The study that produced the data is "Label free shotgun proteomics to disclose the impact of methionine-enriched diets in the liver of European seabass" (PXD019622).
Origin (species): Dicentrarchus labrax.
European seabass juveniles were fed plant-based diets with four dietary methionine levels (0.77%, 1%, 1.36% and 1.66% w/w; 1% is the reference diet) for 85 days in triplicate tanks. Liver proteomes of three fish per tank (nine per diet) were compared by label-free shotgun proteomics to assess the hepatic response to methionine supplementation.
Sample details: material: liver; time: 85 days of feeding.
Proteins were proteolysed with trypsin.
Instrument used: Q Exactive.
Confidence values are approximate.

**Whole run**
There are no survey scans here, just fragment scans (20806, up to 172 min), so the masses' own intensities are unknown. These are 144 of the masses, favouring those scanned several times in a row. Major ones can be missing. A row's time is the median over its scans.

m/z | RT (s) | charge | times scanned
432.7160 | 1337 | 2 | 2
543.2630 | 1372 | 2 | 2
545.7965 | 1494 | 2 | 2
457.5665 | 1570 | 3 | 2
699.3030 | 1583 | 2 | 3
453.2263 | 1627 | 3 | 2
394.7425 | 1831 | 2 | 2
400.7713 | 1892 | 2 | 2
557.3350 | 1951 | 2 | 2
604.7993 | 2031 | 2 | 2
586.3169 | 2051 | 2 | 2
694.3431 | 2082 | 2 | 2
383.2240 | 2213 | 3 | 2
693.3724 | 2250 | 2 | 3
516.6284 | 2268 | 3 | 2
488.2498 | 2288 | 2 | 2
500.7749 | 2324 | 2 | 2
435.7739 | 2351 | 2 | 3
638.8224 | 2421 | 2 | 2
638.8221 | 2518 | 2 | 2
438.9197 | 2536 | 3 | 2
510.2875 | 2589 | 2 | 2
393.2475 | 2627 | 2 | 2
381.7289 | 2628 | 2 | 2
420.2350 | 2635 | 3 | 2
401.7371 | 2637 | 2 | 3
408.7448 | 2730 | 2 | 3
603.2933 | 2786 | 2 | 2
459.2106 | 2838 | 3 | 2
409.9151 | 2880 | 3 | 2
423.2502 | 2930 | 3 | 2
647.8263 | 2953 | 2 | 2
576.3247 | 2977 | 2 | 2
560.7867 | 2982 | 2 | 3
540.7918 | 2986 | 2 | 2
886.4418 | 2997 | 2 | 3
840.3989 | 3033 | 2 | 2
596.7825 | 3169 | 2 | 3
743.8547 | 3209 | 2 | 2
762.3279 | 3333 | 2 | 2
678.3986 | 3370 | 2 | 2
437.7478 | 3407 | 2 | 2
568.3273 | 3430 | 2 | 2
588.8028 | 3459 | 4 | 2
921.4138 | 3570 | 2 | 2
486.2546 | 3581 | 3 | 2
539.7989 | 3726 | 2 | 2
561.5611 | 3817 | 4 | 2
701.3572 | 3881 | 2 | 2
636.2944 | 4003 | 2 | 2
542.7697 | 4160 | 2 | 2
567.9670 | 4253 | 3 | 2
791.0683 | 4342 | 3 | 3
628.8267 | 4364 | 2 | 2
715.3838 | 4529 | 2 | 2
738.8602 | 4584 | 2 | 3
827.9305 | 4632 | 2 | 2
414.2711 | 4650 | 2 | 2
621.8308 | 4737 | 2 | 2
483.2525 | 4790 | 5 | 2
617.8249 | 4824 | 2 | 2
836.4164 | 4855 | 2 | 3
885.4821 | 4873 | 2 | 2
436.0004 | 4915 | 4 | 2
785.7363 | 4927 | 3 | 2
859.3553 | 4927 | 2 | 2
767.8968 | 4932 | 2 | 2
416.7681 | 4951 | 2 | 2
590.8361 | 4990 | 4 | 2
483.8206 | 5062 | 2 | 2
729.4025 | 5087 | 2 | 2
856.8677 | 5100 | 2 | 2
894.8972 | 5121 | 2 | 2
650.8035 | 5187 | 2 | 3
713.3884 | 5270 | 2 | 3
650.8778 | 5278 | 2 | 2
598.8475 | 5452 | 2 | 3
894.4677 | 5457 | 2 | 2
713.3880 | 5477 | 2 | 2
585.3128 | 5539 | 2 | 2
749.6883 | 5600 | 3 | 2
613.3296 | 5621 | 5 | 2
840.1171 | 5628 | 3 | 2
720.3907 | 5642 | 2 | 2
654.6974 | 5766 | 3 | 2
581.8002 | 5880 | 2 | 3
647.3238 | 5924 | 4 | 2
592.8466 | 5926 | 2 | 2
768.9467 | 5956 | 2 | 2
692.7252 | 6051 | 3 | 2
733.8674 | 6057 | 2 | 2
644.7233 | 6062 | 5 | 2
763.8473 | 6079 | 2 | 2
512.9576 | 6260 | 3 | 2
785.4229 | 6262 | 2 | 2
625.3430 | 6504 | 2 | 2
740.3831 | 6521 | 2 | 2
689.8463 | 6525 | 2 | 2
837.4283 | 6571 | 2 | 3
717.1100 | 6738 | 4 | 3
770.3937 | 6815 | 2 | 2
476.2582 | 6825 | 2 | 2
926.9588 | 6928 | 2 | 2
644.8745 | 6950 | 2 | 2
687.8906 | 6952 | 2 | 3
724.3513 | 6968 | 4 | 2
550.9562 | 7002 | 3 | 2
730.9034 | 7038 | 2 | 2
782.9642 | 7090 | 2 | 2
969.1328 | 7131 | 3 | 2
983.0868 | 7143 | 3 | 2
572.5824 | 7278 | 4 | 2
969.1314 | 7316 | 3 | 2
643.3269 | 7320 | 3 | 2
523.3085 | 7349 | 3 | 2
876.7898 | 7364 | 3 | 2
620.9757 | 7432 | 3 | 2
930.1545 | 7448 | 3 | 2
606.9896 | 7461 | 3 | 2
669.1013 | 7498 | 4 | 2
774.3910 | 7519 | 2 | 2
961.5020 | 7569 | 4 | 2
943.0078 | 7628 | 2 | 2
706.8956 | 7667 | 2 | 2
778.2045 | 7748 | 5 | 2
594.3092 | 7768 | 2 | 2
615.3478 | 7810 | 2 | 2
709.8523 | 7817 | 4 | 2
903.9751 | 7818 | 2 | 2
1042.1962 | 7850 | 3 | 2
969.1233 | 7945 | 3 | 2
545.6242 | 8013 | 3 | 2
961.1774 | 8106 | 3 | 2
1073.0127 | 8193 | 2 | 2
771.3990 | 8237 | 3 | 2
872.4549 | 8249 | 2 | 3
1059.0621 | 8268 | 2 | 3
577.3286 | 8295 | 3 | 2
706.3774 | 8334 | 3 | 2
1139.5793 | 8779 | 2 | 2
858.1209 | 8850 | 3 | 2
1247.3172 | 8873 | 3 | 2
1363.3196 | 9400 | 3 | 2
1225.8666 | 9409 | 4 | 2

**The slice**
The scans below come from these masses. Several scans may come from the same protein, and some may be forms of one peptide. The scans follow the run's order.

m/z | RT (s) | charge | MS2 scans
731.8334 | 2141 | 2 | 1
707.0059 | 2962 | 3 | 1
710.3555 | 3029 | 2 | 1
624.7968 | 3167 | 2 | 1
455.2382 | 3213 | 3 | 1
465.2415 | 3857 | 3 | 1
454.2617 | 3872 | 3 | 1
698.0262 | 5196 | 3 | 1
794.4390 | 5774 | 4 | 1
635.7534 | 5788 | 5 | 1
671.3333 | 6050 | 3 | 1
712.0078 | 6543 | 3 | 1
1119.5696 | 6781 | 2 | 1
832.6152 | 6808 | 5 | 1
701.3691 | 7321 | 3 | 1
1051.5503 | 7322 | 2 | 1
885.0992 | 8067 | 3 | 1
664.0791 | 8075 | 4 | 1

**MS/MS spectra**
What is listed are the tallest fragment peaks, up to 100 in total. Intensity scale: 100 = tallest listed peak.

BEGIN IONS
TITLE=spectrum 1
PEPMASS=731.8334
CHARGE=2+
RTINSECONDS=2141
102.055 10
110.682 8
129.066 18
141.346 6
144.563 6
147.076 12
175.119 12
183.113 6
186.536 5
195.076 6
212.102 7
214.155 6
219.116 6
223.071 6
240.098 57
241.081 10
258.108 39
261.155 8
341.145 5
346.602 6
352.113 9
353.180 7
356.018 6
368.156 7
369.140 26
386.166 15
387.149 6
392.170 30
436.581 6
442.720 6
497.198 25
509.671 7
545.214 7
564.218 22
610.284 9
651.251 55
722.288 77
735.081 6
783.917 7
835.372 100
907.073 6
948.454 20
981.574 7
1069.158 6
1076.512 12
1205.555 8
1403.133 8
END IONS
Labelled peaks: 102.055 is a1 | 175.119 is y1 | 240.098 is b2-18 | 241.081 is b2-17 | 258.108 is b2 | 368.156 is QEQ-18 internal | 369.140 is b3-18 | 386.166 is QEQ internal | 387.149 is b3 | 392.170 is y3 | 497.198 is b4-18 | 564.218 is y5 | 610.284 is b5-18 | 651.251 is y6 | 722.288 is y7 | 835.372 is y8 | 948.454 is y9 | 1076.512 is y10 | 1205.555 is y11
Best hit: EQEQILASGDC[Carbamidomethyl]GR
Conf.: 99%
From: Spectrin beta chain (sptbn2, A0A8C4DBY1)

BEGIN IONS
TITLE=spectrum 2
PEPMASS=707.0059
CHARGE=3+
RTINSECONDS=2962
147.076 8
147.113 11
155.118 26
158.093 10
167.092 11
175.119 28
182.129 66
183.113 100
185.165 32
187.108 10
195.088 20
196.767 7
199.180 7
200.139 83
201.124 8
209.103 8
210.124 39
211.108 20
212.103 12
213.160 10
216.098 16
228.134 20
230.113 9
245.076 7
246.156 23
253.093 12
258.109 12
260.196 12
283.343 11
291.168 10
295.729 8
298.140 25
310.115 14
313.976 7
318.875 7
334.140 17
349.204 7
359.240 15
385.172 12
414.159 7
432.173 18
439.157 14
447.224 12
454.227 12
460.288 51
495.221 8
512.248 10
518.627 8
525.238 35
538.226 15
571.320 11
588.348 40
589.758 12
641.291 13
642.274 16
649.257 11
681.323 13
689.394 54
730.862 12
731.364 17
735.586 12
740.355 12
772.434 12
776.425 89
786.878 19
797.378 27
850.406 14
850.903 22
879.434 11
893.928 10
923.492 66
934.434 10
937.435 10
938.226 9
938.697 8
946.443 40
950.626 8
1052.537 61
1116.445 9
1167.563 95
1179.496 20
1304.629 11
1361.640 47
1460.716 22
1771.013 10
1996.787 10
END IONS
Labelled peaks: 158.093 is y1-17 | 167.092 is GH-28 internal | 175.119 is y1 | 187.108 is VS internal | 195.088 is GH internal | 200.139 is a2 | 210.124 is b2-18 | 211.108 is b2-17 | 212.103 is TQ-18 internal | 216.098 is SQ internal | 228.134 is b2 | 230.113 is TQ internal | 245.076 is DE internal | 246.156 is y2 | 253.093 is HD internal | 258.109 is QE internal | 298.140 is b3-17 | 310.115 is GHD internal | 359.240 is y3 | 385.172 is b4-17 | 432.173 is SSQE internal | 439.157 is GHDE internal | 460.288 is y4 | 512.248 is b5-18 | 525.238 is b10-18^2 | 571.320 is y5-17 | 588.348 is y5 | 589.758 is b11-18^2 | 641.291 is b6-18 | 642.274 is b6-17 | 681.323 is y12^2 | 689.394 is y6 | 730.862 is y13^2 | 731.364 is y13^2 iso1 | 740.355 is b7-18 | 776.425 is y7 | 797.378 is b8-18 | 850.406 is y15-18^2 | 850.903 is y15-17^2 | 893.928 is y16-18^2 | 923.492 is y8 | 934.434 is b9-18 | 937.435 is b17^2 | 946.443 is y17^2 | 1052.537 is y9 | 1167.563 is y10 | 1179.496 is b11-17 | 1304.629 is y11 | 1361.640 is y12 | 1460.716 is y13
Best hit: QVSSQEVGHDEFSTQTLAR
Conf.: 99%
From: Spectrin beta chain (sptbn2, A0A8C4DBY1)

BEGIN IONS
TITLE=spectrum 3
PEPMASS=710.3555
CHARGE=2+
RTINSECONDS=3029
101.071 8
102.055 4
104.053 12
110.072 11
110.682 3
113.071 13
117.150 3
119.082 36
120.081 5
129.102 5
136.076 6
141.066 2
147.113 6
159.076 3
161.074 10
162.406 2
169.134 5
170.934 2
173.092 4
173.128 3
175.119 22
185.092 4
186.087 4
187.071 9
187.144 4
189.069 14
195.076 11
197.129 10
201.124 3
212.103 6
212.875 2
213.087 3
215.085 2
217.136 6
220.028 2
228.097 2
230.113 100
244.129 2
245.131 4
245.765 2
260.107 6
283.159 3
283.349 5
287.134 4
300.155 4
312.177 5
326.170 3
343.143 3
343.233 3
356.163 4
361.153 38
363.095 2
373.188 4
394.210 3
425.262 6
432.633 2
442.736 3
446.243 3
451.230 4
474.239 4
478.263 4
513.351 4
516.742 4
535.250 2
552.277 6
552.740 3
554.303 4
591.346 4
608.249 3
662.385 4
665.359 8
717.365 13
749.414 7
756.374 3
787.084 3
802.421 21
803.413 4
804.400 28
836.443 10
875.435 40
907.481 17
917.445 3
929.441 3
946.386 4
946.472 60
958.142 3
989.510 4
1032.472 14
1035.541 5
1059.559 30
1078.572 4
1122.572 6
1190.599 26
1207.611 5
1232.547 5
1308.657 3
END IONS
Labelled peaks: 101.071 is imm(Q) | 102.055 is imm(E) | 104.053 is imm(M) | 110.072 is imm(H) | 136.076 is imm(Y) | 141.066 is AS-18 internal | 159.076 is AS internal | 175.119 is y1 | 212.103 is b2-18 | 213.087 is b2-17 | 217.136 is ML-28 internal | 230.113 is b2 | 245.131 is ML internal | 260.107 is QM internal | 312.177 is y2 | 343.143 is b3-18 | 361.153 is b3 | 373.188 is QML internal | 425.262 is y3 | 446.243 is a4 | 474.239 is b4 | 554.303 is y4 | 717.365 is y5 | 804.400 is y6 | 875.435 is y7 | 929.441 is y8-17 | 946.472 is y8 | 1059.559 is y9 | 1190.599 is y10
Best hit: TQMLAASYELHR
Conf.: 99%
From: Spectrin beta chain (sptbn2, A0A8C4DBY1)

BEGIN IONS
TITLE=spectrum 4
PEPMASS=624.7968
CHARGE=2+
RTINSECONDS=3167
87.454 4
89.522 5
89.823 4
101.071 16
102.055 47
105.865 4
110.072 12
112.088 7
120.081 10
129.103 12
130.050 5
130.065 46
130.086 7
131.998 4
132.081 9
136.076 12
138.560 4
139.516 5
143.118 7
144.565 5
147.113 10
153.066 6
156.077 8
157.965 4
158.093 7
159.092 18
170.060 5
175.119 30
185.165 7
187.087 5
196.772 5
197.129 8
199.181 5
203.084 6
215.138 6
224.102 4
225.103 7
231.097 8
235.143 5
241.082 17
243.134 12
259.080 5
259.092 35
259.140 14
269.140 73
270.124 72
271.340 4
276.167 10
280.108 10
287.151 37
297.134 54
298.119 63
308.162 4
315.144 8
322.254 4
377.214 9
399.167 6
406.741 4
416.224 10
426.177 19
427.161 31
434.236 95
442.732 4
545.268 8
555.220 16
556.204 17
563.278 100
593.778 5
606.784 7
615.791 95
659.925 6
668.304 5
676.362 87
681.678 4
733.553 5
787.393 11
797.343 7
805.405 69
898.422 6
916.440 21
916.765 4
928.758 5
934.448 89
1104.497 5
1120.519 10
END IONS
Labelled peaks: 101.071 is a1 | 102.055 is imm(E) | 112.088 is imm(R-17) | 158.093 is y1-17 | 159.092 is imm(W) | 175.119 is y1 | 215.138 is EL-28 internal | 231.097 is EE-28 internal | 241.082 is EE-18 internal | 243.134 is EL internal | 259.092 is EE internal | 259.140 is y2-17 | 276.167 is y2 | 287.151 is a2 | 297.134 is b2-18 | 298.119 is b2-17 | 315.144 is b2 | 377.214 is y3 | 416.224 is y4-18 | 426.177 is b3-18 | 427.161 is b3-17 | 434.236 is y4 | 545.268 is y5-18 | 555.220 is b4-18 | 556.204 is b4-17 | 563.278 is y5 | 615.791 is prec-18^2 | 668.304 is b5-18 | 676.362 is y6 | 787.393 is y7-18 | 797.343 is b6-18 | 805.405 is y7 | 916.440 is y8-18 | 934.448 is y8 | 1120.519 is y9
Best hit: QWEELEGTTR
Conf.: 99%
From: Spectrin beta chain (sptbn2, A0A8C4DBY1)

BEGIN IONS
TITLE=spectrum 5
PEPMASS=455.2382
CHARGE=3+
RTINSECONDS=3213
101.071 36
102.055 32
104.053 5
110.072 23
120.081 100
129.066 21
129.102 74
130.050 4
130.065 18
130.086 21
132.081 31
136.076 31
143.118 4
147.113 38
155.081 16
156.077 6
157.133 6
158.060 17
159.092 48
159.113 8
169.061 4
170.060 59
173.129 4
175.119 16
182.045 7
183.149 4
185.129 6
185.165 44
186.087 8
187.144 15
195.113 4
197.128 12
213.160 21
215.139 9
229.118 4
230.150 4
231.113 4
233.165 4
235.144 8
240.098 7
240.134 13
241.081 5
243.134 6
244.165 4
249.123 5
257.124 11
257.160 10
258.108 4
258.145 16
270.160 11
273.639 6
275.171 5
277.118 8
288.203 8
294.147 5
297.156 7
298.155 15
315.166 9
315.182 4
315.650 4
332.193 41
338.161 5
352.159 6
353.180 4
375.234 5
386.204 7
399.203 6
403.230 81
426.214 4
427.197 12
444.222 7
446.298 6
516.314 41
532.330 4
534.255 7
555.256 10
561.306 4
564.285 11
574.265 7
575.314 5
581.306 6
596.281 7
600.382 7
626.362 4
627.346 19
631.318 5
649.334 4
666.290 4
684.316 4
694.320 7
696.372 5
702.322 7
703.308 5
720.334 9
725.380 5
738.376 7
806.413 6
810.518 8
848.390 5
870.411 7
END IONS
Labelled peaks: 101.071 is imm(Q) | 102.055 is imm(E) | 120.081 is imm(F) | 129.102 is y1-18 | 130.086 is y1-17 | 147.113 is y1 | 159.092 is imm(W) | 257.124 is AGQ internal | 257.160 is y2-18 | 258.145 is y2-17 | 275.171 is y2 | 298.155 is b2-17 | 315.166 is y3-17 | 315.182 is b2 | 332.193 is y3 | 352.159 is b5-17^2 | 386.204 is y4-17 | 403.230 is y4 | 426.214 is b3-18 | 427.197 is b3-17 | 444.222 is b3 | 516.314 is y5 | 534.255 is KEFE internal | 574.265 is b4-17 | 627.346 is y6-17 | 702.322 is b5-18 | 703.308 is b5-17 | 720.334 is b5 | 848.390 is b6
Best hit: WKEFEQLAGQK
Conf.: 99%
From: Spectrin beta chain (sptbn2, A0A8C4DBY1)

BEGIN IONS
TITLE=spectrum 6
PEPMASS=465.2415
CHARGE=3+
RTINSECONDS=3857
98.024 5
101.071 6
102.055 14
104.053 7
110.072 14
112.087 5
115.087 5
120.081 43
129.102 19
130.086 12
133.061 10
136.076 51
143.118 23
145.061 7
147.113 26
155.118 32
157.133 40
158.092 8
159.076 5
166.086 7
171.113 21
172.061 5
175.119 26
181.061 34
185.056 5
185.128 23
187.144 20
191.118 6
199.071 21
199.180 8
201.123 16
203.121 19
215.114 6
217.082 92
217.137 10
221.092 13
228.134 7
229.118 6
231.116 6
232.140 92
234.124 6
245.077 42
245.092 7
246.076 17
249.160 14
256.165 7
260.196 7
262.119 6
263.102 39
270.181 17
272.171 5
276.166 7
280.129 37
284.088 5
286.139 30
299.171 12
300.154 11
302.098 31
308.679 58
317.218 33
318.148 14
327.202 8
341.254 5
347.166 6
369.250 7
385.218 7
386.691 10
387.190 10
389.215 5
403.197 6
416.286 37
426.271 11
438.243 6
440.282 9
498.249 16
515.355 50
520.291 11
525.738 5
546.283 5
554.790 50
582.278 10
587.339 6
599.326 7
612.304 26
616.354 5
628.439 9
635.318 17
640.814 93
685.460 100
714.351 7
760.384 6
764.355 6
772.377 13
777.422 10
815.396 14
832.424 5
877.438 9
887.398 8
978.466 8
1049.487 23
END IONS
Labelled peaks: 112.087 is imm(R-17) | 136.076 is imm(Y) | 143.118 is a2 | 158.092 is y1-17 | 171.113 is b2 | 175.119 is y1 | 215.114 is y2-17 | 232.140 is y2 | 286.139 is b3 | 308.679 is y5^2 | 347.166 is y3 | 385.218 is DLR internal | 498.249 is y8^2 | 546.283 is y9-17^2 | 554.790 is y9^2 | 599.326 is y5-17 | 612.304 is y10^2 | 616.354 is y5 | 640.814 is y11^2 | 714.351 is y6-17 | 815.396 is y7-17 | 832.424 is y7 | 978.466 is y8-17
Best hit: IGDLYTDLRDGR
Conf.: 99%
From: Spectrin beta chain (sptbn2, A0A8C4DBY1)

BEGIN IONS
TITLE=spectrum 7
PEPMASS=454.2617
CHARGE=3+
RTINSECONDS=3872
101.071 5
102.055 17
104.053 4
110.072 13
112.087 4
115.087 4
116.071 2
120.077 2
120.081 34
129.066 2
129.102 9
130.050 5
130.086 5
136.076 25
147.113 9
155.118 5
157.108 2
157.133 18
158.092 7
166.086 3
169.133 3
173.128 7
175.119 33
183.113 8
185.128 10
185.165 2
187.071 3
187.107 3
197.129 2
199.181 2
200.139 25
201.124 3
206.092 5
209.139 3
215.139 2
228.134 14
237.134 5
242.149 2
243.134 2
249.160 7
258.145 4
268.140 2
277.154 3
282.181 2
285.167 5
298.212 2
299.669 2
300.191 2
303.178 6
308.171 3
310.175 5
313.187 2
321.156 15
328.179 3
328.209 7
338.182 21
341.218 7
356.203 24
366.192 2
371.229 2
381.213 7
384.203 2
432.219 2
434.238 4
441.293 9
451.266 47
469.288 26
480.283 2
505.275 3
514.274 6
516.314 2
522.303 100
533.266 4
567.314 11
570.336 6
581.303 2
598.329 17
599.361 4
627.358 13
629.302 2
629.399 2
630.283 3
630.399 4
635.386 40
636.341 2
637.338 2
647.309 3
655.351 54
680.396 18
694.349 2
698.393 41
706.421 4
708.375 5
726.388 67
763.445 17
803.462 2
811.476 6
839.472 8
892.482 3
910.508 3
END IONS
Labelled peaks: 101.071 is imm(Q) | 102.055 is imm(E) | 112.087 is imm(R-17) | 129.066 is GA internal | 136.076 is imm(Y) | 157.108 is y1-18 | 157.133 is AL-28 internal | 158.092 is y1-17 | 175.119 is y1 | 185.128 is AL internal | 187.071 is EG internal | 215.139 is LE-28 internal | 242.149 is GAL internal | 243.134 is LE internal | 249.160 is LY-28 internal | 268.140 is b2-17 | 277.154 is LY internal | 285.167 is b2 | 298.212 is LAL internal | 299.669 is b5^2 | 313.187 is QAL internal | 321.156 is y2-17 | 328.179 is b6^2 | 328.209 is a3 | 338.182 is y2 | 356.203 is b3 | 434.238 is y3-17 | 441.293 is a4 | 451.266 is y3 | 469.288 is b4 | 505.275 is y4-17 | 522.303 is y4 | 570.336 is a5 | 581.303 is b5-17 | 598.329 is b5 | 627.358 is a6 | 635.386 is y5 | 637.338 is b6-18 | 655.351 is b6 | 698.393 is a7 | 706.421 is y6 | 708.375 is b7-18 | 726.388 is b7 | 763.445 is y7 | 811.476 is a8 | 839.472 is b8 | 892.482 is y8 | 910.508 is b9
Best hit: RQALEGALALYR
Conf.: 99%
From: Spectrin beta chain (sptbn2, A0A8C4DBY1)

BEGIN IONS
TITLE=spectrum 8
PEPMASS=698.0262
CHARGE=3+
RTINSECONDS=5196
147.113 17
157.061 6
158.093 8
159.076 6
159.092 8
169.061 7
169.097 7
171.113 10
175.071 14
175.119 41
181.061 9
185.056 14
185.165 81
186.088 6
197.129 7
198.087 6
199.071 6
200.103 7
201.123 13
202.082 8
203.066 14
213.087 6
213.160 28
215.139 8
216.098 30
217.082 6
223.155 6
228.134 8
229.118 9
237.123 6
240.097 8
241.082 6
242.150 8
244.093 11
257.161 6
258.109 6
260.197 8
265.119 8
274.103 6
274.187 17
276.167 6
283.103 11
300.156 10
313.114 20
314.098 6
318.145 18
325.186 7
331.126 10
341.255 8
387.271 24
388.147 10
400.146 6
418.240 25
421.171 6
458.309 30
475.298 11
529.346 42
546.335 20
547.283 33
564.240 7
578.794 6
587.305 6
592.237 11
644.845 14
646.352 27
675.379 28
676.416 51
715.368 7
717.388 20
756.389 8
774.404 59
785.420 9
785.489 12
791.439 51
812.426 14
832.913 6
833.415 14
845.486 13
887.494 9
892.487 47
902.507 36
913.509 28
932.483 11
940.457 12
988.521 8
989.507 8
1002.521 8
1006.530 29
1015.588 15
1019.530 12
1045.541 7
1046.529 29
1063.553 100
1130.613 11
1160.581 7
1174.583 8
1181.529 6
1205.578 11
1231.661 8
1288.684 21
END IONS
Labelled peaks: 147.113 is y1 | 185.165 is a2 | 213.160 is b2 | 228.134 is GAV internal | 242.150 is LGA internal | 274.103 is GTD internal | 300.156 is AVE internal | 313.114 is SQD-18 internal | 331.126 is SQD internal | 421.171 is FGTD internal | 475.298 is y4 | 546.335 is y5 | 644.845 is y13^2 | 675.379 is y6 | 832.913 is y16^2 | 845.486 is y8 | 902.507 is y9 | 940.457 is y18^2 | 1015.588 is y10 | 1046.529 is prec^2 | 1130.613 is y11 | 1231.661 is y12 | 1288.684 is y13
Best hit: LVSQDNFGTDLGAVEAATRK
Conf.: 99%
From: Spectrin beta chain (sptbn2, A0A8C4DBY1)

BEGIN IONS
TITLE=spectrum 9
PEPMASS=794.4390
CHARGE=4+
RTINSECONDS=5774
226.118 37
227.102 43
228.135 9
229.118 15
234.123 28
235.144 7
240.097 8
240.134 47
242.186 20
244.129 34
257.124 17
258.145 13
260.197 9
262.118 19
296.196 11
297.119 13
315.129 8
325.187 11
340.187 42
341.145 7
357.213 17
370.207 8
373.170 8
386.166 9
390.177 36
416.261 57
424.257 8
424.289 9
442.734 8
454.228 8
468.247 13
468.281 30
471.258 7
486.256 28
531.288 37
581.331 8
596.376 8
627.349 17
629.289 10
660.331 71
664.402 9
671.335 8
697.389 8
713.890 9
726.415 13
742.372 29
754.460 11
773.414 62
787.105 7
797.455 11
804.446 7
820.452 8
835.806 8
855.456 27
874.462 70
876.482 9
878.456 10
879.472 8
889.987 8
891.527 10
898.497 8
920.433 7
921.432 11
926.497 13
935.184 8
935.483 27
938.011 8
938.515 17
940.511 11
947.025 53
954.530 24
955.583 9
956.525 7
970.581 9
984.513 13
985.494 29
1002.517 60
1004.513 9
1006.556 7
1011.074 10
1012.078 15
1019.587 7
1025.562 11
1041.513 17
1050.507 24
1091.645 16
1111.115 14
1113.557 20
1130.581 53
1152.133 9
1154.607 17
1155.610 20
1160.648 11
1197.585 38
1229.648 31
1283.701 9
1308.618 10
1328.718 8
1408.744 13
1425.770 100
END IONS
Labelled peaks: 227.102 is PE internal | 228.135 is VQ internal | 229.118 is b2 | 240.134 is KE-18 internal | 242.186 is LK internal | 244.129 is DK internal | 257.124 is QQ internal | 258.145 is KE internal | 296.196 is PVV internal | 297.119 is EGQ-18 internal | 315.129 is EGQ internal | 340.187 is b3-17 | 357.213 is b3 | 370.207 is GQAL internal | 373.170 is DKE internal | 386.166 is EGQA internal | 416.261 is y3 | 424.257 is PVVQ internal | 424.289 is KPVV internal | 468.247 is b4-18 | 468.281 is KPEL internal | 471.258 is QQTL internal | 486.256 is b4 | 531.288 is y4 | 660.331 is y5 | 664.402 is PELKPV internal | 671.335 is b6 | 742.372 is b7 | 773.414 is y6 | 855.456 is b8 | 874.462 is y7 | 889.987 is y15-17^2 | 898.497 is y15^2 | 938.011 is y16-18^2 | 938.515 is y16-17^2 | 947.025 is y16^2 | 954.530 is b9 | 984.513 is y8-18 | 985.494 is y8-17 | 1002.517 is y8 | 1011.074 is y17^2 | 1025.562 is b10 | 1111.115 is y19^2 | 1113.557 is y9-17 | 1130.581 is y9 | 1152.133 is y20-17^2 | 1154.607 is b11 | 1155.610 is b11 iso1 | 1160.648 is y20^2 | 1229.648 is y10 | 1328.718 is y11 | 1408.744 is y12-17 | 1425.770 is y12
Best hit: IDKEGQALVAEKPELKPVVQQTLEDLQR
Conf.: 99%
From: Spectrin beta chain (sptbn2, A0A8C4DBY1)

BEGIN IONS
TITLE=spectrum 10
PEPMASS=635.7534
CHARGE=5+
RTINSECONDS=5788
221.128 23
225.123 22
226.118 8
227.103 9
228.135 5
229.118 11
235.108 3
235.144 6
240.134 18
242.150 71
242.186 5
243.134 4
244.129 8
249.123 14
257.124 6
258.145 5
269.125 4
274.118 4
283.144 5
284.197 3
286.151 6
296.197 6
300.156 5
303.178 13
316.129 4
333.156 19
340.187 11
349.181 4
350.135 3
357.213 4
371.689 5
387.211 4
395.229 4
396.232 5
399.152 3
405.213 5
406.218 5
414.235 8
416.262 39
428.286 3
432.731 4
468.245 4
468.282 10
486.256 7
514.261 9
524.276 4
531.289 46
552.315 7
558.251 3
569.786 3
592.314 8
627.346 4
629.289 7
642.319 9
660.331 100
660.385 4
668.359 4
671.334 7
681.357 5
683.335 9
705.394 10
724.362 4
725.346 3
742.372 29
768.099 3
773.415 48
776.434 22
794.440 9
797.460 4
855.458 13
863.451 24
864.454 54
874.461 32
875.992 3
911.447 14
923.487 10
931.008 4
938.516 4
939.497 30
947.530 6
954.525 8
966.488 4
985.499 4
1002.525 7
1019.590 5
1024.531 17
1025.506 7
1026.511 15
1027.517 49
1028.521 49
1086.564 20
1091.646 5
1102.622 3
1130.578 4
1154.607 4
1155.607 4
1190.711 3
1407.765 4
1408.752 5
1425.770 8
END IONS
The same neutral mass as scan 9, in a different charge state and at about the same time. The peaks in common include scan 9's y3, y4, y5, y6, y7, y8, y9 and y12.
Labelled peaks: 229.118 is b2 | 257.124 is GQA internal | 284.197 is ALV internal | 286.151 is y2-17 | 296.197 is PVV internal | 300.156 is VAE internal | 303.178 is y2 | 340.187 is b3-17 | 357.213 is b3 | 371.689 is b7^2 | 387.211 is y6^2 | 416.262 is y3 | 468.245 is b4-18 | 468.282 is KPEL internal | 486.256 is b4 | 514.261 is y4-17 | 531.289 is y4 | 552.315 is PVVQQ internal | 642.319 is y5-18 | 660.331 is y5 | 671.334 is b6 | 724.362 is b7-18 | 725.346 is b7-17 | 742.372 is b7 | 773.415 is y6 | 794.440 is prec^4 | 855.458 is b8 | 874.461 is y7 | 938.516 is y16-17^2 | 954.525 is b9 | 985.499 is y8-17 | 1002.525 is y8 | 1130.578 is y9 | 1154.607 is b11 | 1155.607 is b11 iso1 | 1407.765 is y12-18 | 1408.752 is y12-17 | 1425.770 is y12
Best hit: IDKEGQALVAEKPELKPVVQQTLEDLQR
Conf.: 99%
From: Spectrin beta chain (sptbn2, A0A8C4DBY1)

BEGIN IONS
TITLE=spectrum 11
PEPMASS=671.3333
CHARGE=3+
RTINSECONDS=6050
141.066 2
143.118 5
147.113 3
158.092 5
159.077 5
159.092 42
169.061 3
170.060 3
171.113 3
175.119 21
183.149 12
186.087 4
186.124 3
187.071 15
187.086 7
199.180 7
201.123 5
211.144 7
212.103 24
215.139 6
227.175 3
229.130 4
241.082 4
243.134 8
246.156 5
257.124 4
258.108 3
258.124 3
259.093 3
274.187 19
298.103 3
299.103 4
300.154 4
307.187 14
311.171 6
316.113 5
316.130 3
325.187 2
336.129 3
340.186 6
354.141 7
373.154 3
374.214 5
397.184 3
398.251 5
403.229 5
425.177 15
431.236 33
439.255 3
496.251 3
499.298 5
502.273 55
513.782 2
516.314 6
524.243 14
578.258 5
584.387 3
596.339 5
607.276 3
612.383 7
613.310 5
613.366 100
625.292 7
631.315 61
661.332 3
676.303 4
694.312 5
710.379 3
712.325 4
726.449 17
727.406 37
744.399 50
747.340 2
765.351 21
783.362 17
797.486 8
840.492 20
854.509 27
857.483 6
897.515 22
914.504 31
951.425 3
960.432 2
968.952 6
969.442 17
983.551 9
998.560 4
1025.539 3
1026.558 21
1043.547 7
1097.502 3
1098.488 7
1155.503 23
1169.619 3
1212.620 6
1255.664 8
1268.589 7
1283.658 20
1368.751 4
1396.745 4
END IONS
Labelled peaks: 141.066 is SA-18 internal | 143.118 is AV-28 internal | 158.092 is y1-17 | 159.077 is SA internal | 159.092 is imm(W) | 169.061 is EG-18 internal | 171.113 is AV internal | 175.119 is y1 | 186.087 is GQ internal | 187.071 is EG internal | 199.180 is LL-28 internal | 201.123 is VT internal | 215.139 is LE-28 internal | 227.175 is LL internal | 229.130 is y2-17 | 243.134 is LE internal | 246.156 is y2 | 257.124 is AGQ internal | 258.108 is EAG internal | 258.124 is AW internal | 300.154 is EGL internal | 316.130 is WE internal | 336.129 is b3-18 | 354.141 is b3 | 374.214 is y3 | 397.184 is a4 | 425.177 is b4 | 431.236 is y4 | 496.251 is a5 | 502.273 is y5 | 524.243 is b5 | 578.258 is b11^2 | 613.310 is y6-18 | 625.292 is b6 | 631.315 is y6 | 694.312 is b7-18 | 712.325 is b7 | 744.399 is y7 | 765.351 is b8-18 | 783.362 is b8 | 857.483 is y8 | 914.504 is y9 | 951.425 is b9-18 | 969.442 is b9 | 1025.539 is y10-18 | 1043.547 is y10 | 1098.488 is b10 | 1155.503 is b11 | 1268.589 is b12
Best hit: SEHAVTSAWEGLLEAGQAR
Conf.: 99%
From: Spectrin beta chain (sptbn2, A0A8C4DBY1)

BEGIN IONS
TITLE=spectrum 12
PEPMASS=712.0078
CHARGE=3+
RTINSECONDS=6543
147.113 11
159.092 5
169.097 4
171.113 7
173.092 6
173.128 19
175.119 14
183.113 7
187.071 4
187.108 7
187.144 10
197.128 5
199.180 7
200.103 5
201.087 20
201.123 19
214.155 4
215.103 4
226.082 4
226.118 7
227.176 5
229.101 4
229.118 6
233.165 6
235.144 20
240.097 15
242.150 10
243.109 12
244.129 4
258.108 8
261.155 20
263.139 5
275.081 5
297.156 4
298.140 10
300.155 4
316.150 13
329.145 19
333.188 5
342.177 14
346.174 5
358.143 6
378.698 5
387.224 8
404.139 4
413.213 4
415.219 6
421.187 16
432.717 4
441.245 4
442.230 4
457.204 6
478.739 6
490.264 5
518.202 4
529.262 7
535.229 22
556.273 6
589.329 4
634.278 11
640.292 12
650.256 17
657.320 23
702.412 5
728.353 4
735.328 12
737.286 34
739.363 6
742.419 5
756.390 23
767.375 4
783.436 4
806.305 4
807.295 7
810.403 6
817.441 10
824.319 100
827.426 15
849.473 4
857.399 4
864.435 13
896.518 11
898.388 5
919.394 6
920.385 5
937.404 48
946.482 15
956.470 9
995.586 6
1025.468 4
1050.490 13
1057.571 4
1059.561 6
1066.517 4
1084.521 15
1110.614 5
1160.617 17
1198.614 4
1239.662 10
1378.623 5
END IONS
Labelled peaks: 147.113 is y1 | 171.113 is VA internal | 173.092 is AE-28 internal | 173.128 is a2 | 183.113 is b2-18 | 187.108 is DV-28 internal | 199.180 is LL-28 internal | 201.087 is AE internal | 201.123 is b2 | 214.155 is QL-28 internal | 215.103 is DV internal | 227.176 is LL internal | 240.097 is EQ-18 internal | 242.150 is QL internal | 243.109 is NQ internal | 244.129 is y2-17 | 258.108 is EQ internal | 261.155 is y2 | 275.081 is NC[Carbamidomethyl] internal | 298.140 is b3-18 | 300.155 is VAE internal | 316.150 is b3 | 329.145 is DVN internal | 342.177 is VNQ internal | 387.224 is a4 | 404.139 is SSDN internal | 413.213 is NQVA internal | 415.219 is b4 | 421.187 is y3 | 441.245 is VNQV internal | 442.230 is AEQL internal | 457.204 is DVNQ internal | 518.202 is y4-17 | 529.262 is b5 | 535.229 is y4 | 640.292 is b6-17 | 650.256 is y5 | 657.320 is b6 | 737.286 is y6 | 756.390 is b7 | 806.305 is y7-18 | 807.295 is y7-17 | 810.403 is b8-17 | 824.319 is y7 | 827.426 is b8 | 919.394 is y8-18 | 920.385 is y8-17 | 937.404 is y8 | 956.470 is b9 | 1050.490 is y9 | 1066.517 is b10-18 | 1084.521 is b10 | 1378.623 is y12
Best hit: VTDVNQVAEQLLSSDNC[Carbamidomethyl]NK
Conf.: 99%
From: Spectrin beta chain (sptbn2, A0A8C4DBY1)

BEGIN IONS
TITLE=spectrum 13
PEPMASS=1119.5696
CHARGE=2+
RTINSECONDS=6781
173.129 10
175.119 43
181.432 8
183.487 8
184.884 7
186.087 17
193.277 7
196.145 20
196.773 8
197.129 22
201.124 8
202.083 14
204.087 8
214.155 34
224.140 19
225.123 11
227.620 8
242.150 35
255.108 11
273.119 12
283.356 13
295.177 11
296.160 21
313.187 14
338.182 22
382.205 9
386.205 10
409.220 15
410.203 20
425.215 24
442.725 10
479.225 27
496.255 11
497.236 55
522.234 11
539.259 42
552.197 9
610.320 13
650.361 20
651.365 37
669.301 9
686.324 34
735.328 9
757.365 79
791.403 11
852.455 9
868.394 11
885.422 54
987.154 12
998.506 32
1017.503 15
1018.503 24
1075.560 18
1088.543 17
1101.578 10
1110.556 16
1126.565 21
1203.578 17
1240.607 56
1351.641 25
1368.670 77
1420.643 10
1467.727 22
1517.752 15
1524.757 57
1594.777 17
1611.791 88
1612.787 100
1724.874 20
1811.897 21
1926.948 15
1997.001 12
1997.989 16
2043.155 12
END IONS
Labelled peaks: 173.129 is SL-28 internal | 175.119 is y1 | 186.087 is AN internal | 201.124 is SL internal | 202.083 is NS internal | 214.155 is a2 | 224.140 is b2-18 | 225.123 is b2-17 | 242.150 is b2 | 255.108 is ANS-18 internal | 273.119 is ANS internal | 295.177 is b3-18 | 296.160 is b3-17 | 313.187 is b3 | 338.182 is y2 | 386.205 is LANS internal | 409.220 is b4-18 | 410.203 is b4-17 | 425.215 is y3 | 496.255 is b5-18 | 497.236 is b5-17 | 522.234 is y4-17 | 539.259 is y4 | 610.320 is b6-17 | 669.301 is y5-17 | 686.324 is y5 | 757.365 is y6 | 852.455 is b9-18 | 868.394 is y7-17 | 885.422 is y7 | 998.506 is y8 | 1110.556 is prec-18^2 | 1126.565 is y9 | 1351.641 is y11-17 | 1368.670 is y11 | 1467.727 is y12 | 1524.757 is y13 | 1611.791 is y14 | 1612.787 is y14 iso1 | 1724.874 is y15 | 1811.897 is y16 | 1997.001 is y18 | 1997.989 is y18 iso1
Best hit: QLANSLSGVQNQLQAFNSYR
Conf.: 99%
From: Spectrin beta chain (sptbn2, A0A8C4DBY1)

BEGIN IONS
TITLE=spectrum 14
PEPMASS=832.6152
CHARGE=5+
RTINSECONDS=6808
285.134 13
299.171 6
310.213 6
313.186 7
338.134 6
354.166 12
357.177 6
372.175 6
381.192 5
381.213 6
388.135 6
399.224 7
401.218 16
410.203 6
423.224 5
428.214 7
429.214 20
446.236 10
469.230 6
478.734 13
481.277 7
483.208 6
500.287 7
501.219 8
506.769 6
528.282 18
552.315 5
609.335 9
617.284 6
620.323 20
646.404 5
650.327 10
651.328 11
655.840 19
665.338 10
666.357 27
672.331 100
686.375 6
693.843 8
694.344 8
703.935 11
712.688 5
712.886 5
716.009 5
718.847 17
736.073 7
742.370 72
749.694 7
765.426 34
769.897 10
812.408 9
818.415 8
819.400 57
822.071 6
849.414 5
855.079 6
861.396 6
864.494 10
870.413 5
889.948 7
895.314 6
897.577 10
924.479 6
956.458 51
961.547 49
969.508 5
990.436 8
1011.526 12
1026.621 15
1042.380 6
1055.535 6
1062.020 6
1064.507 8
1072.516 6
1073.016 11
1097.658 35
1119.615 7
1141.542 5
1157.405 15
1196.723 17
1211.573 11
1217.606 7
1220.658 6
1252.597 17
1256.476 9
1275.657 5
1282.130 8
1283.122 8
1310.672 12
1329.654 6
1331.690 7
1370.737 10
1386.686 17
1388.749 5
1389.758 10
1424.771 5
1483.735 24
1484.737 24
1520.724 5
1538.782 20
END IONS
Labelled peaks: 299.171 is VQA internal | 313.186 is QAL internal | 354.166 is b3-18 | 357.177 is EQV internal | 372.175 is b3 | 388.135 is EEE internal | 410.203 is y7^2 | 429.214 is y4-17 | 446.236 is y4 | 478.734 is y8^2 | 483.208 is b4-18 | 501.219 is b4 | 528.282 is PPAYV internal | 665.338 is PPAYVH internal | 672.331 is y6 | 693.843 is y12^2 | 694.344 is y12^2 iso1 | 742.370 is y13^2 | 819.400 is y7 | 855.079 is b22^3 | 870.413 is b15-18^2 | 889.948 is y16-17^2 | 956.458 is y8 | 1055.535 is y9 | 1282.130 is b22^2 | 1329.654 is b23-18^2 | 1386.686 is y12 | 1483.735 is y13 | 1484.737 is y13 iso1
Best hit: EIEEEIQSHHPLIDSLHEQVQALPPAYVHFPEVDGR
Conf.: 90%
From: Spectrin beta chain (sptbn2, A0A8C4DBY1)

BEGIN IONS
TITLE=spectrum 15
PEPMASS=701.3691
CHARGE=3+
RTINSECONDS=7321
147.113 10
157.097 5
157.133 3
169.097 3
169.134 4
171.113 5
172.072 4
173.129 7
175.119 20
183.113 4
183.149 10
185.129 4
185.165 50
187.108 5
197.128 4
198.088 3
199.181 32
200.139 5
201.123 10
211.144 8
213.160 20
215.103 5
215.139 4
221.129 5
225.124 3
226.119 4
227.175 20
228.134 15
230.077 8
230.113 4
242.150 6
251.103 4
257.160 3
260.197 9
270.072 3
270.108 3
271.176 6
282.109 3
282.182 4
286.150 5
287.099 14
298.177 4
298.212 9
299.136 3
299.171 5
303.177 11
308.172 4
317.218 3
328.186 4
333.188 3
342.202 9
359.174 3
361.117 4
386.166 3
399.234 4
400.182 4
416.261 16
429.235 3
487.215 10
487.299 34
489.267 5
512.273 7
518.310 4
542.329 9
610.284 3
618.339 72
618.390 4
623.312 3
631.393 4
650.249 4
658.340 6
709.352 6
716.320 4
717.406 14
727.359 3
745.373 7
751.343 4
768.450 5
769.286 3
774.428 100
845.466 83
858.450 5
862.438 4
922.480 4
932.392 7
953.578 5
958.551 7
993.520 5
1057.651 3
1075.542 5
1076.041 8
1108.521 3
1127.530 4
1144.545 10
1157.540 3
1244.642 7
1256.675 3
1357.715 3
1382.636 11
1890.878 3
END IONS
Labelled peaks: 157.097 is GV internal | 157.133 is LA-28 internal | 171.113 is LG internal | 172.072 is GN internal | 173.129 is SL-28 internal | 175.119 is y1 | 183.113 is SL-18 internal | 185.129 is LA internal | 185.165 is a2 | 201.123 is SL internal | 213.160 is b2 | 228.134 is AGV internal | 230.077 is ND internal | 230.113 is TQ internal | 242.150 is LQ internal | 286.150 is y2-17 | 287.099 is GND internal | 303.177 is y2 | 342.202 is b3 | 359.174 is AGVM internal | 399.234 is y3-17 | 400.182 is LGND internal | 416.261 is y3 | 429.235 is b4 | 487.299 is y4 | 512.273 is b5-18 | 618.339 is y5 | 658.340 is b6 | 717.406 is y6 | 727.359 is b7-18 | 745.373 is b7 | 774.428 is y7 | 845.466 is y8 | 858.450 is b8 | 958.551 is y9 | 1127.530 is b11-17 | 1144.545 is b11 | 1244.642 is y12 | 1357.715 is y13
Best hit: VIESTQSLGNDLAGVMALQR
Conf.: 99%
From: Spectrin beta chain (sptbn2, A0A8C4DBY1)

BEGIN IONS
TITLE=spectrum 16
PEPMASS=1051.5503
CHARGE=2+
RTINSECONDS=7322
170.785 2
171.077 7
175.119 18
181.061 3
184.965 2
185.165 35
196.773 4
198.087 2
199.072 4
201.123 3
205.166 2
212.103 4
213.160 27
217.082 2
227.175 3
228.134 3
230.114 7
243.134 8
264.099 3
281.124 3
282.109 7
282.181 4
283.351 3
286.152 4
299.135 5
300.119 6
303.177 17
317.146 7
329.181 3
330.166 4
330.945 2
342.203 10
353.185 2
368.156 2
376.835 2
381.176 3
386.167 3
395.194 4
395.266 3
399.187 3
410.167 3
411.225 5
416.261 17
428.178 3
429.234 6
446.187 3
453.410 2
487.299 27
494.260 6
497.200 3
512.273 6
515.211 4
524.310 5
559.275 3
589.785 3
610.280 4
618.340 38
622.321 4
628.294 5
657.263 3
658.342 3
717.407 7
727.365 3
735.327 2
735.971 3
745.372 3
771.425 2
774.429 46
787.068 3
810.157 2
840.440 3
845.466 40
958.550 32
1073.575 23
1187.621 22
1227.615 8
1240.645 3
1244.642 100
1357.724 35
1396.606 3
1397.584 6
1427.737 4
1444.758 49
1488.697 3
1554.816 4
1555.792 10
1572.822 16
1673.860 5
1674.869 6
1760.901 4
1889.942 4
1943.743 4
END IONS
The same neutral mass as scan 15, in a different charge state and at about the same time. Recurring here: scan 15's y4, y5, y6, y7, y8, y9, y12 and y13.
Labelled peaks: 175.119 is y1 | 185.165 is a2 | 199.072 is ES-18 internal | 201.123 is SL internal | 212.103 is TQ-18 internal | 213.160 is b2 | 217.082 is ES internal | 228.134 is AGV internal | 230.114 is TQ internal | 243.134 is IE internal | 286.152 is y2-17 | 299.135 is STQ-18 internal | 303.177 is y2 | 317.146 is STQ internal | 329.181 is QSL internal | 330.166 is IES internal | 342.203 is b3 | 411.225 is b4-18 | 416.261 is y3 | 429.234 is b4 | 446.187 is ESTQ internal | 487.299 is y4 | 512.273 is b5-18 | 618.340 is y5 | 658.342 is b6 | 717.407 is y6 | 727.365 is b7-18 | 745.372 is b7 | 774.429 is y7 | 840.440 is b8-18 | 845.466 is y8 | 958.550 is y9 | 1073.575 is y10 | 1187.621 is y11 | 1227.615 is y12-17 | 1244.642 is y12 | 1357.724 is y13 | 1427.737 is y14-17 | 1444.758 is y14 | 1554.816 is y15-18 | 1555.792 is y15-17 | 1572.822 is y15 | 1673.860 is y16 | 1674.869 is y16 iso1 | 1760.901 is y17 | 1889.942 is y18
Best hit: VIESTQSLGNDLAGVMALQR
Conf.: 99%
From: Spectrin beta chain (sptbn2, A0A8C4DBY1)

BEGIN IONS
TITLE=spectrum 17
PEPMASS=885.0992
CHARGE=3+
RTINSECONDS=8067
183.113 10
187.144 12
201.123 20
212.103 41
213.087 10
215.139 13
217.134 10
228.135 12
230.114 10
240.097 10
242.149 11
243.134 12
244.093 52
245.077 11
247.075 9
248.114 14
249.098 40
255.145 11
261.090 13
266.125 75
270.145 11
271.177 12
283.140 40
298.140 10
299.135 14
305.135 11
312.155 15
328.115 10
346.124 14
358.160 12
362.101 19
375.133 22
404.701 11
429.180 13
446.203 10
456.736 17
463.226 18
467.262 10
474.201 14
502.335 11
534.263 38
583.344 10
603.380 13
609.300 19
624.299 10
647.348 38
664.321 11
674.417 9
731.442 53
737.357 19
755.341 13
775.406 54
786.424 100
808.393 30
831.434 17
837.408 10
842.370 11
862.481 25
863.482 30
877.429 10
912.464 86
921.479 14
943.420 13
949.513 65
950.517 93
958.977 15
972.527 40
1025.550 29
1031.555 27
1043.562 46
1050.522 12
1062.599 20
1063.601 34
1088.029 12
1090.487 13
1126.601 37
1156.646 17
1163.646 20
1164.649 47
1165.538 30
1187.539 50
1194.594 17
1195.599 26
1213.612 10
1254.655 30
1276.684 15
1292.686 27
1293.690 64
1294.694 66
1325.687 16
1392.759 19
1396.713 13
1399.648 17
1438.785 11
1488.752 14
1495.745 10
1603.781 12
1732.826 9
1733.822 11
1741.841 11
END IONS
Labelled peaks: 248.114 is b2-18 | 249.098 is b2-17 | 266.125 is b2 | 358.160 is LED internal | 404.701 is b7^2 | 446.203 is y4-17 | 456.736 is y8^2 | 463.226 is y4 | 534.263 is y5 | 609.300 is b5 | 647.348 is y6 | 737.357 is b6 | 775.406 is y7 | 808.393 is b7 | 912.464 is y8 | 921.479 is b8 | 958.977 is y17^2 | 1025.550 is y9 | 1050.522 is b9 | 1126.601 is y10 | 1194.594 is y21^2 | 1254.655 is y11 | 1325.687 is y12 | 1399.648 is b12 | 1488.752 is y13 | 1603.781 is y14 | 1732.826 is y15 | 1733.822 is y15 iso1 | 1741.841 is b15
Best hit: HQTLEQALEDYAQTIHQLANSSR
Conf.: 90%
From: Spectrin beta chain (sptbn2, A0A8C4DBY1)

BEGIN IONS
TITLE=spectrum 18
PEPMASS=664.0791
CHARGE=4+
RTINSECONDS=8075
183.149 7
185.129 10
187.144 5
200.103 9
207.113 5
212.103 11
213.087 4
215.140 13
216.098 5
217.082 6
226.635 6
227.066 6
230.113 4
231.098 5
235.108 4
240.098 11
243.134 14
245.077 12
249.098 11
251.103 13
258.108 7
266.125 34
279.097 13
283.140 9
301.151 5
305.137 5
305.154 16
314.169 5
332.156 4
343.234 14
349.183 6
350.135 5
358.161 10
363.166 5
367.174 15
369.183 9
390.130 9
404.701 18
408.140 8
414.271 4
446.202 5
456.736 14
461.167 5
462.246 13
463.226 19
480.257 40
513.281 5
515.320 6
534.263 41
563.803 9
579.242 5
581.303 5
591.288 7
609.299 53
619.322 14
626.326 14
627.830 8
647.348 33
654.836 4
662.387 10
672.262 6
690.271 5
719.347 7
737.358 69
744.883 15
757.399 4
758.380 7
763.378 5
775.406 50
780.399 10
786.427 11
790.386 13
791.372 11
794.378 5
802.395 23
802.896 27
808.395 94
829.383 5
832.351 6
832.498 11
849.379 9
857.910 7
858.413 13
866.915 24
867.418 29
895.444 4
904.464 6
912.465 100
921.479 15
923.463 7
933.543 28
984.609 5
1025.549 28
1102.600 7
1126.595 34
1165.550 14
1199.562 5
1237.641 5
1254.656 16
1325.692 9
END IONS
The same neutral mass as scan 17, at another charge and at about the same time. The peaks in common include that scan's y6, y7, y8, y8^2, y9, y10, y11 and y12.
Labelled peaks: 185.129 is AL internal | 187.144 is TL-28 internal | 200.103 is QA internal | 207.113 is YA-28 internal | 212.103 is QT-18 internal | 215.140 is TL internal | 217.082 is ED-28 internal | 227.066 is ED-18 internal | 230.113 is QT internal | 235.108 is YA internal | 240.098 is EQ-18 internal | 243.134 is LE internal | 245.077 is ED internal | 249.098 is b2-17 | 251.103 is DY-28 internal | 258.108 is EQ internal | 266.125 is b2 | 279.097 is DY internal | 283.140 is AQT-18 internal | 301.151 is AQT internal | 305.154 is b5^2 | 314.169 is ALE internal | 332.156 is y3-17 | 349.183 is y3 | 350.135 is DYA internal | 358.161 is LED internal | 363.166 is YAQ internal | 367.174 is b3 | 369.183 is b6^2 | 390.130 is EDY-18 internal | 404.701 is b7^2 | 408.140 is EDY internal | 446.202 is y4-17 | 456.736 is y8^2 | 462.246 is b4-18 | 463.226 is y4 | 480.257 is b4 | 513.281 is y9^2 | 534.263 is y5 | 563.803 is y10^2 | 581.303 is a5 | 591.288 is b5-18 | 609.299 is b5 | 619.322 is y11-17^2 | 627.830 is y11^2 | 647.348 is y6 | 654.836 is y12-17^2 | 719.347 is b6-18 | 737.358 is b6 | 744.883 is y13^2 | 757.399 is y7-18 | 758.380 is y7-17 | 775.406 is y7 | 780.399 is a7 | 790.386 is b7-18 | 791.372 is b7-17 | 802.395 is y14^2 | 802.896 is y14^2 iso1 | 808.395 is b7 | 857.910 is y15-18^2 | 858.413 is y15-18^2 iso1 | 866.915 is y15^2 | 867.418 is y15^2 iso1 | 895.444 is y8-17 | 912.465 is y8 | 921.479 is b8 | 923.463 is y16^2 | 1025.549 is y9 | 1126.595 is y10 | 1165.550 is b10 | 1254.656 is y11 | 1325.692 is y12
Best hit: HQTLEQALEDYAQTIHQLANSSR
Conf.: 99%
From: Spectrin beta chain (sptbn2, A0A8C4DBY1)

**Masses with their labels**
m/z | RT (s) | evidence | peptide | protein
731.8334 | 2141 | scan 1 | EQEQILASGDC[Carbamidomethyl]GR | sptbn2
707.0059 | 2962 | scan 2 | QVSSQEVGHDEFSTQTLAR | sptbn2
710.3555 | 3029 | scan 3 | TQMLAASYELHR | sptbn2
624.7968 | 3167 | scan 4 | QWEELEGTTR | sptbn2
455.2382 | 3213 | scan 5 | WKEFEQLAGQK | sptbn2
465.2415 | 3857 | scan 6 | IGDLYTDLRDGR | sptbn2
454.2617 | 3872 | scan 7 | RQALEGALALYR | sptbn2
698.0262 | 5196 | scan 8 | LVSQDNFGTDLGAVEAATRK | sptbn2
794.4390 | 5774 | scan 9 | IDKEGQALVAEKPELKPVVQQTLEDLQR | sptbn2
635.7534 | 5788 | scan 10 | IDKEGQALVAEKPELKPVVQQTLEDLQR | sptbn2
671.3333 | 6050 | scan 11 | SEHAVTSAWEGLLEAGQAR | sptbn2
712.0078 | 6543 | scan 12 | VTDVNQVAEQLLSSDNC[Carbamidomethyl]NK | sptbn2
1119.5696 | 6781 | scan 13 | QLANSLSGVQNQLQAFNSYR | sptbn2
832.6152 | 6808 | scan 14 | EIEEEIQSHHPLIDSLHEQVQALPPAYVHFPEVDGR | sptbn2
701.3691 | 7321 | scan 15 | VIESTQSLGNDLAGVMALQR | sptbn2
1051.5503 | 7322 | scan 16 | VIESTQSLGNDLAGVMALQR | sptbn2
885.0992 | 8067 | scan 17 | HQTLEQALEDYAQTIHQLANSSR | sptbn2
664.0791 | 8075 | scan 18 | HQTLEQALEDYAQTIHQLANSSR | sptbn2

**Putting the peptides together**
- Scans 1, 2, 3, 4, 5, 6, 7, 8, 9, 10, 11, 12, 13, 14, 15, 16, 17 and 18: 15 peptides of Spectrin beta chain (sptbn2, A0A8C4DBY1). These scans cover residues 113-124, 367-386, 482-501, 694-706, 804-822, 826-861, 880-891, 943-961, 975-985, 1015-1034, 1371-1408, 1671-1693, 1835-1846 and 1922-1940 of its 2388 residues.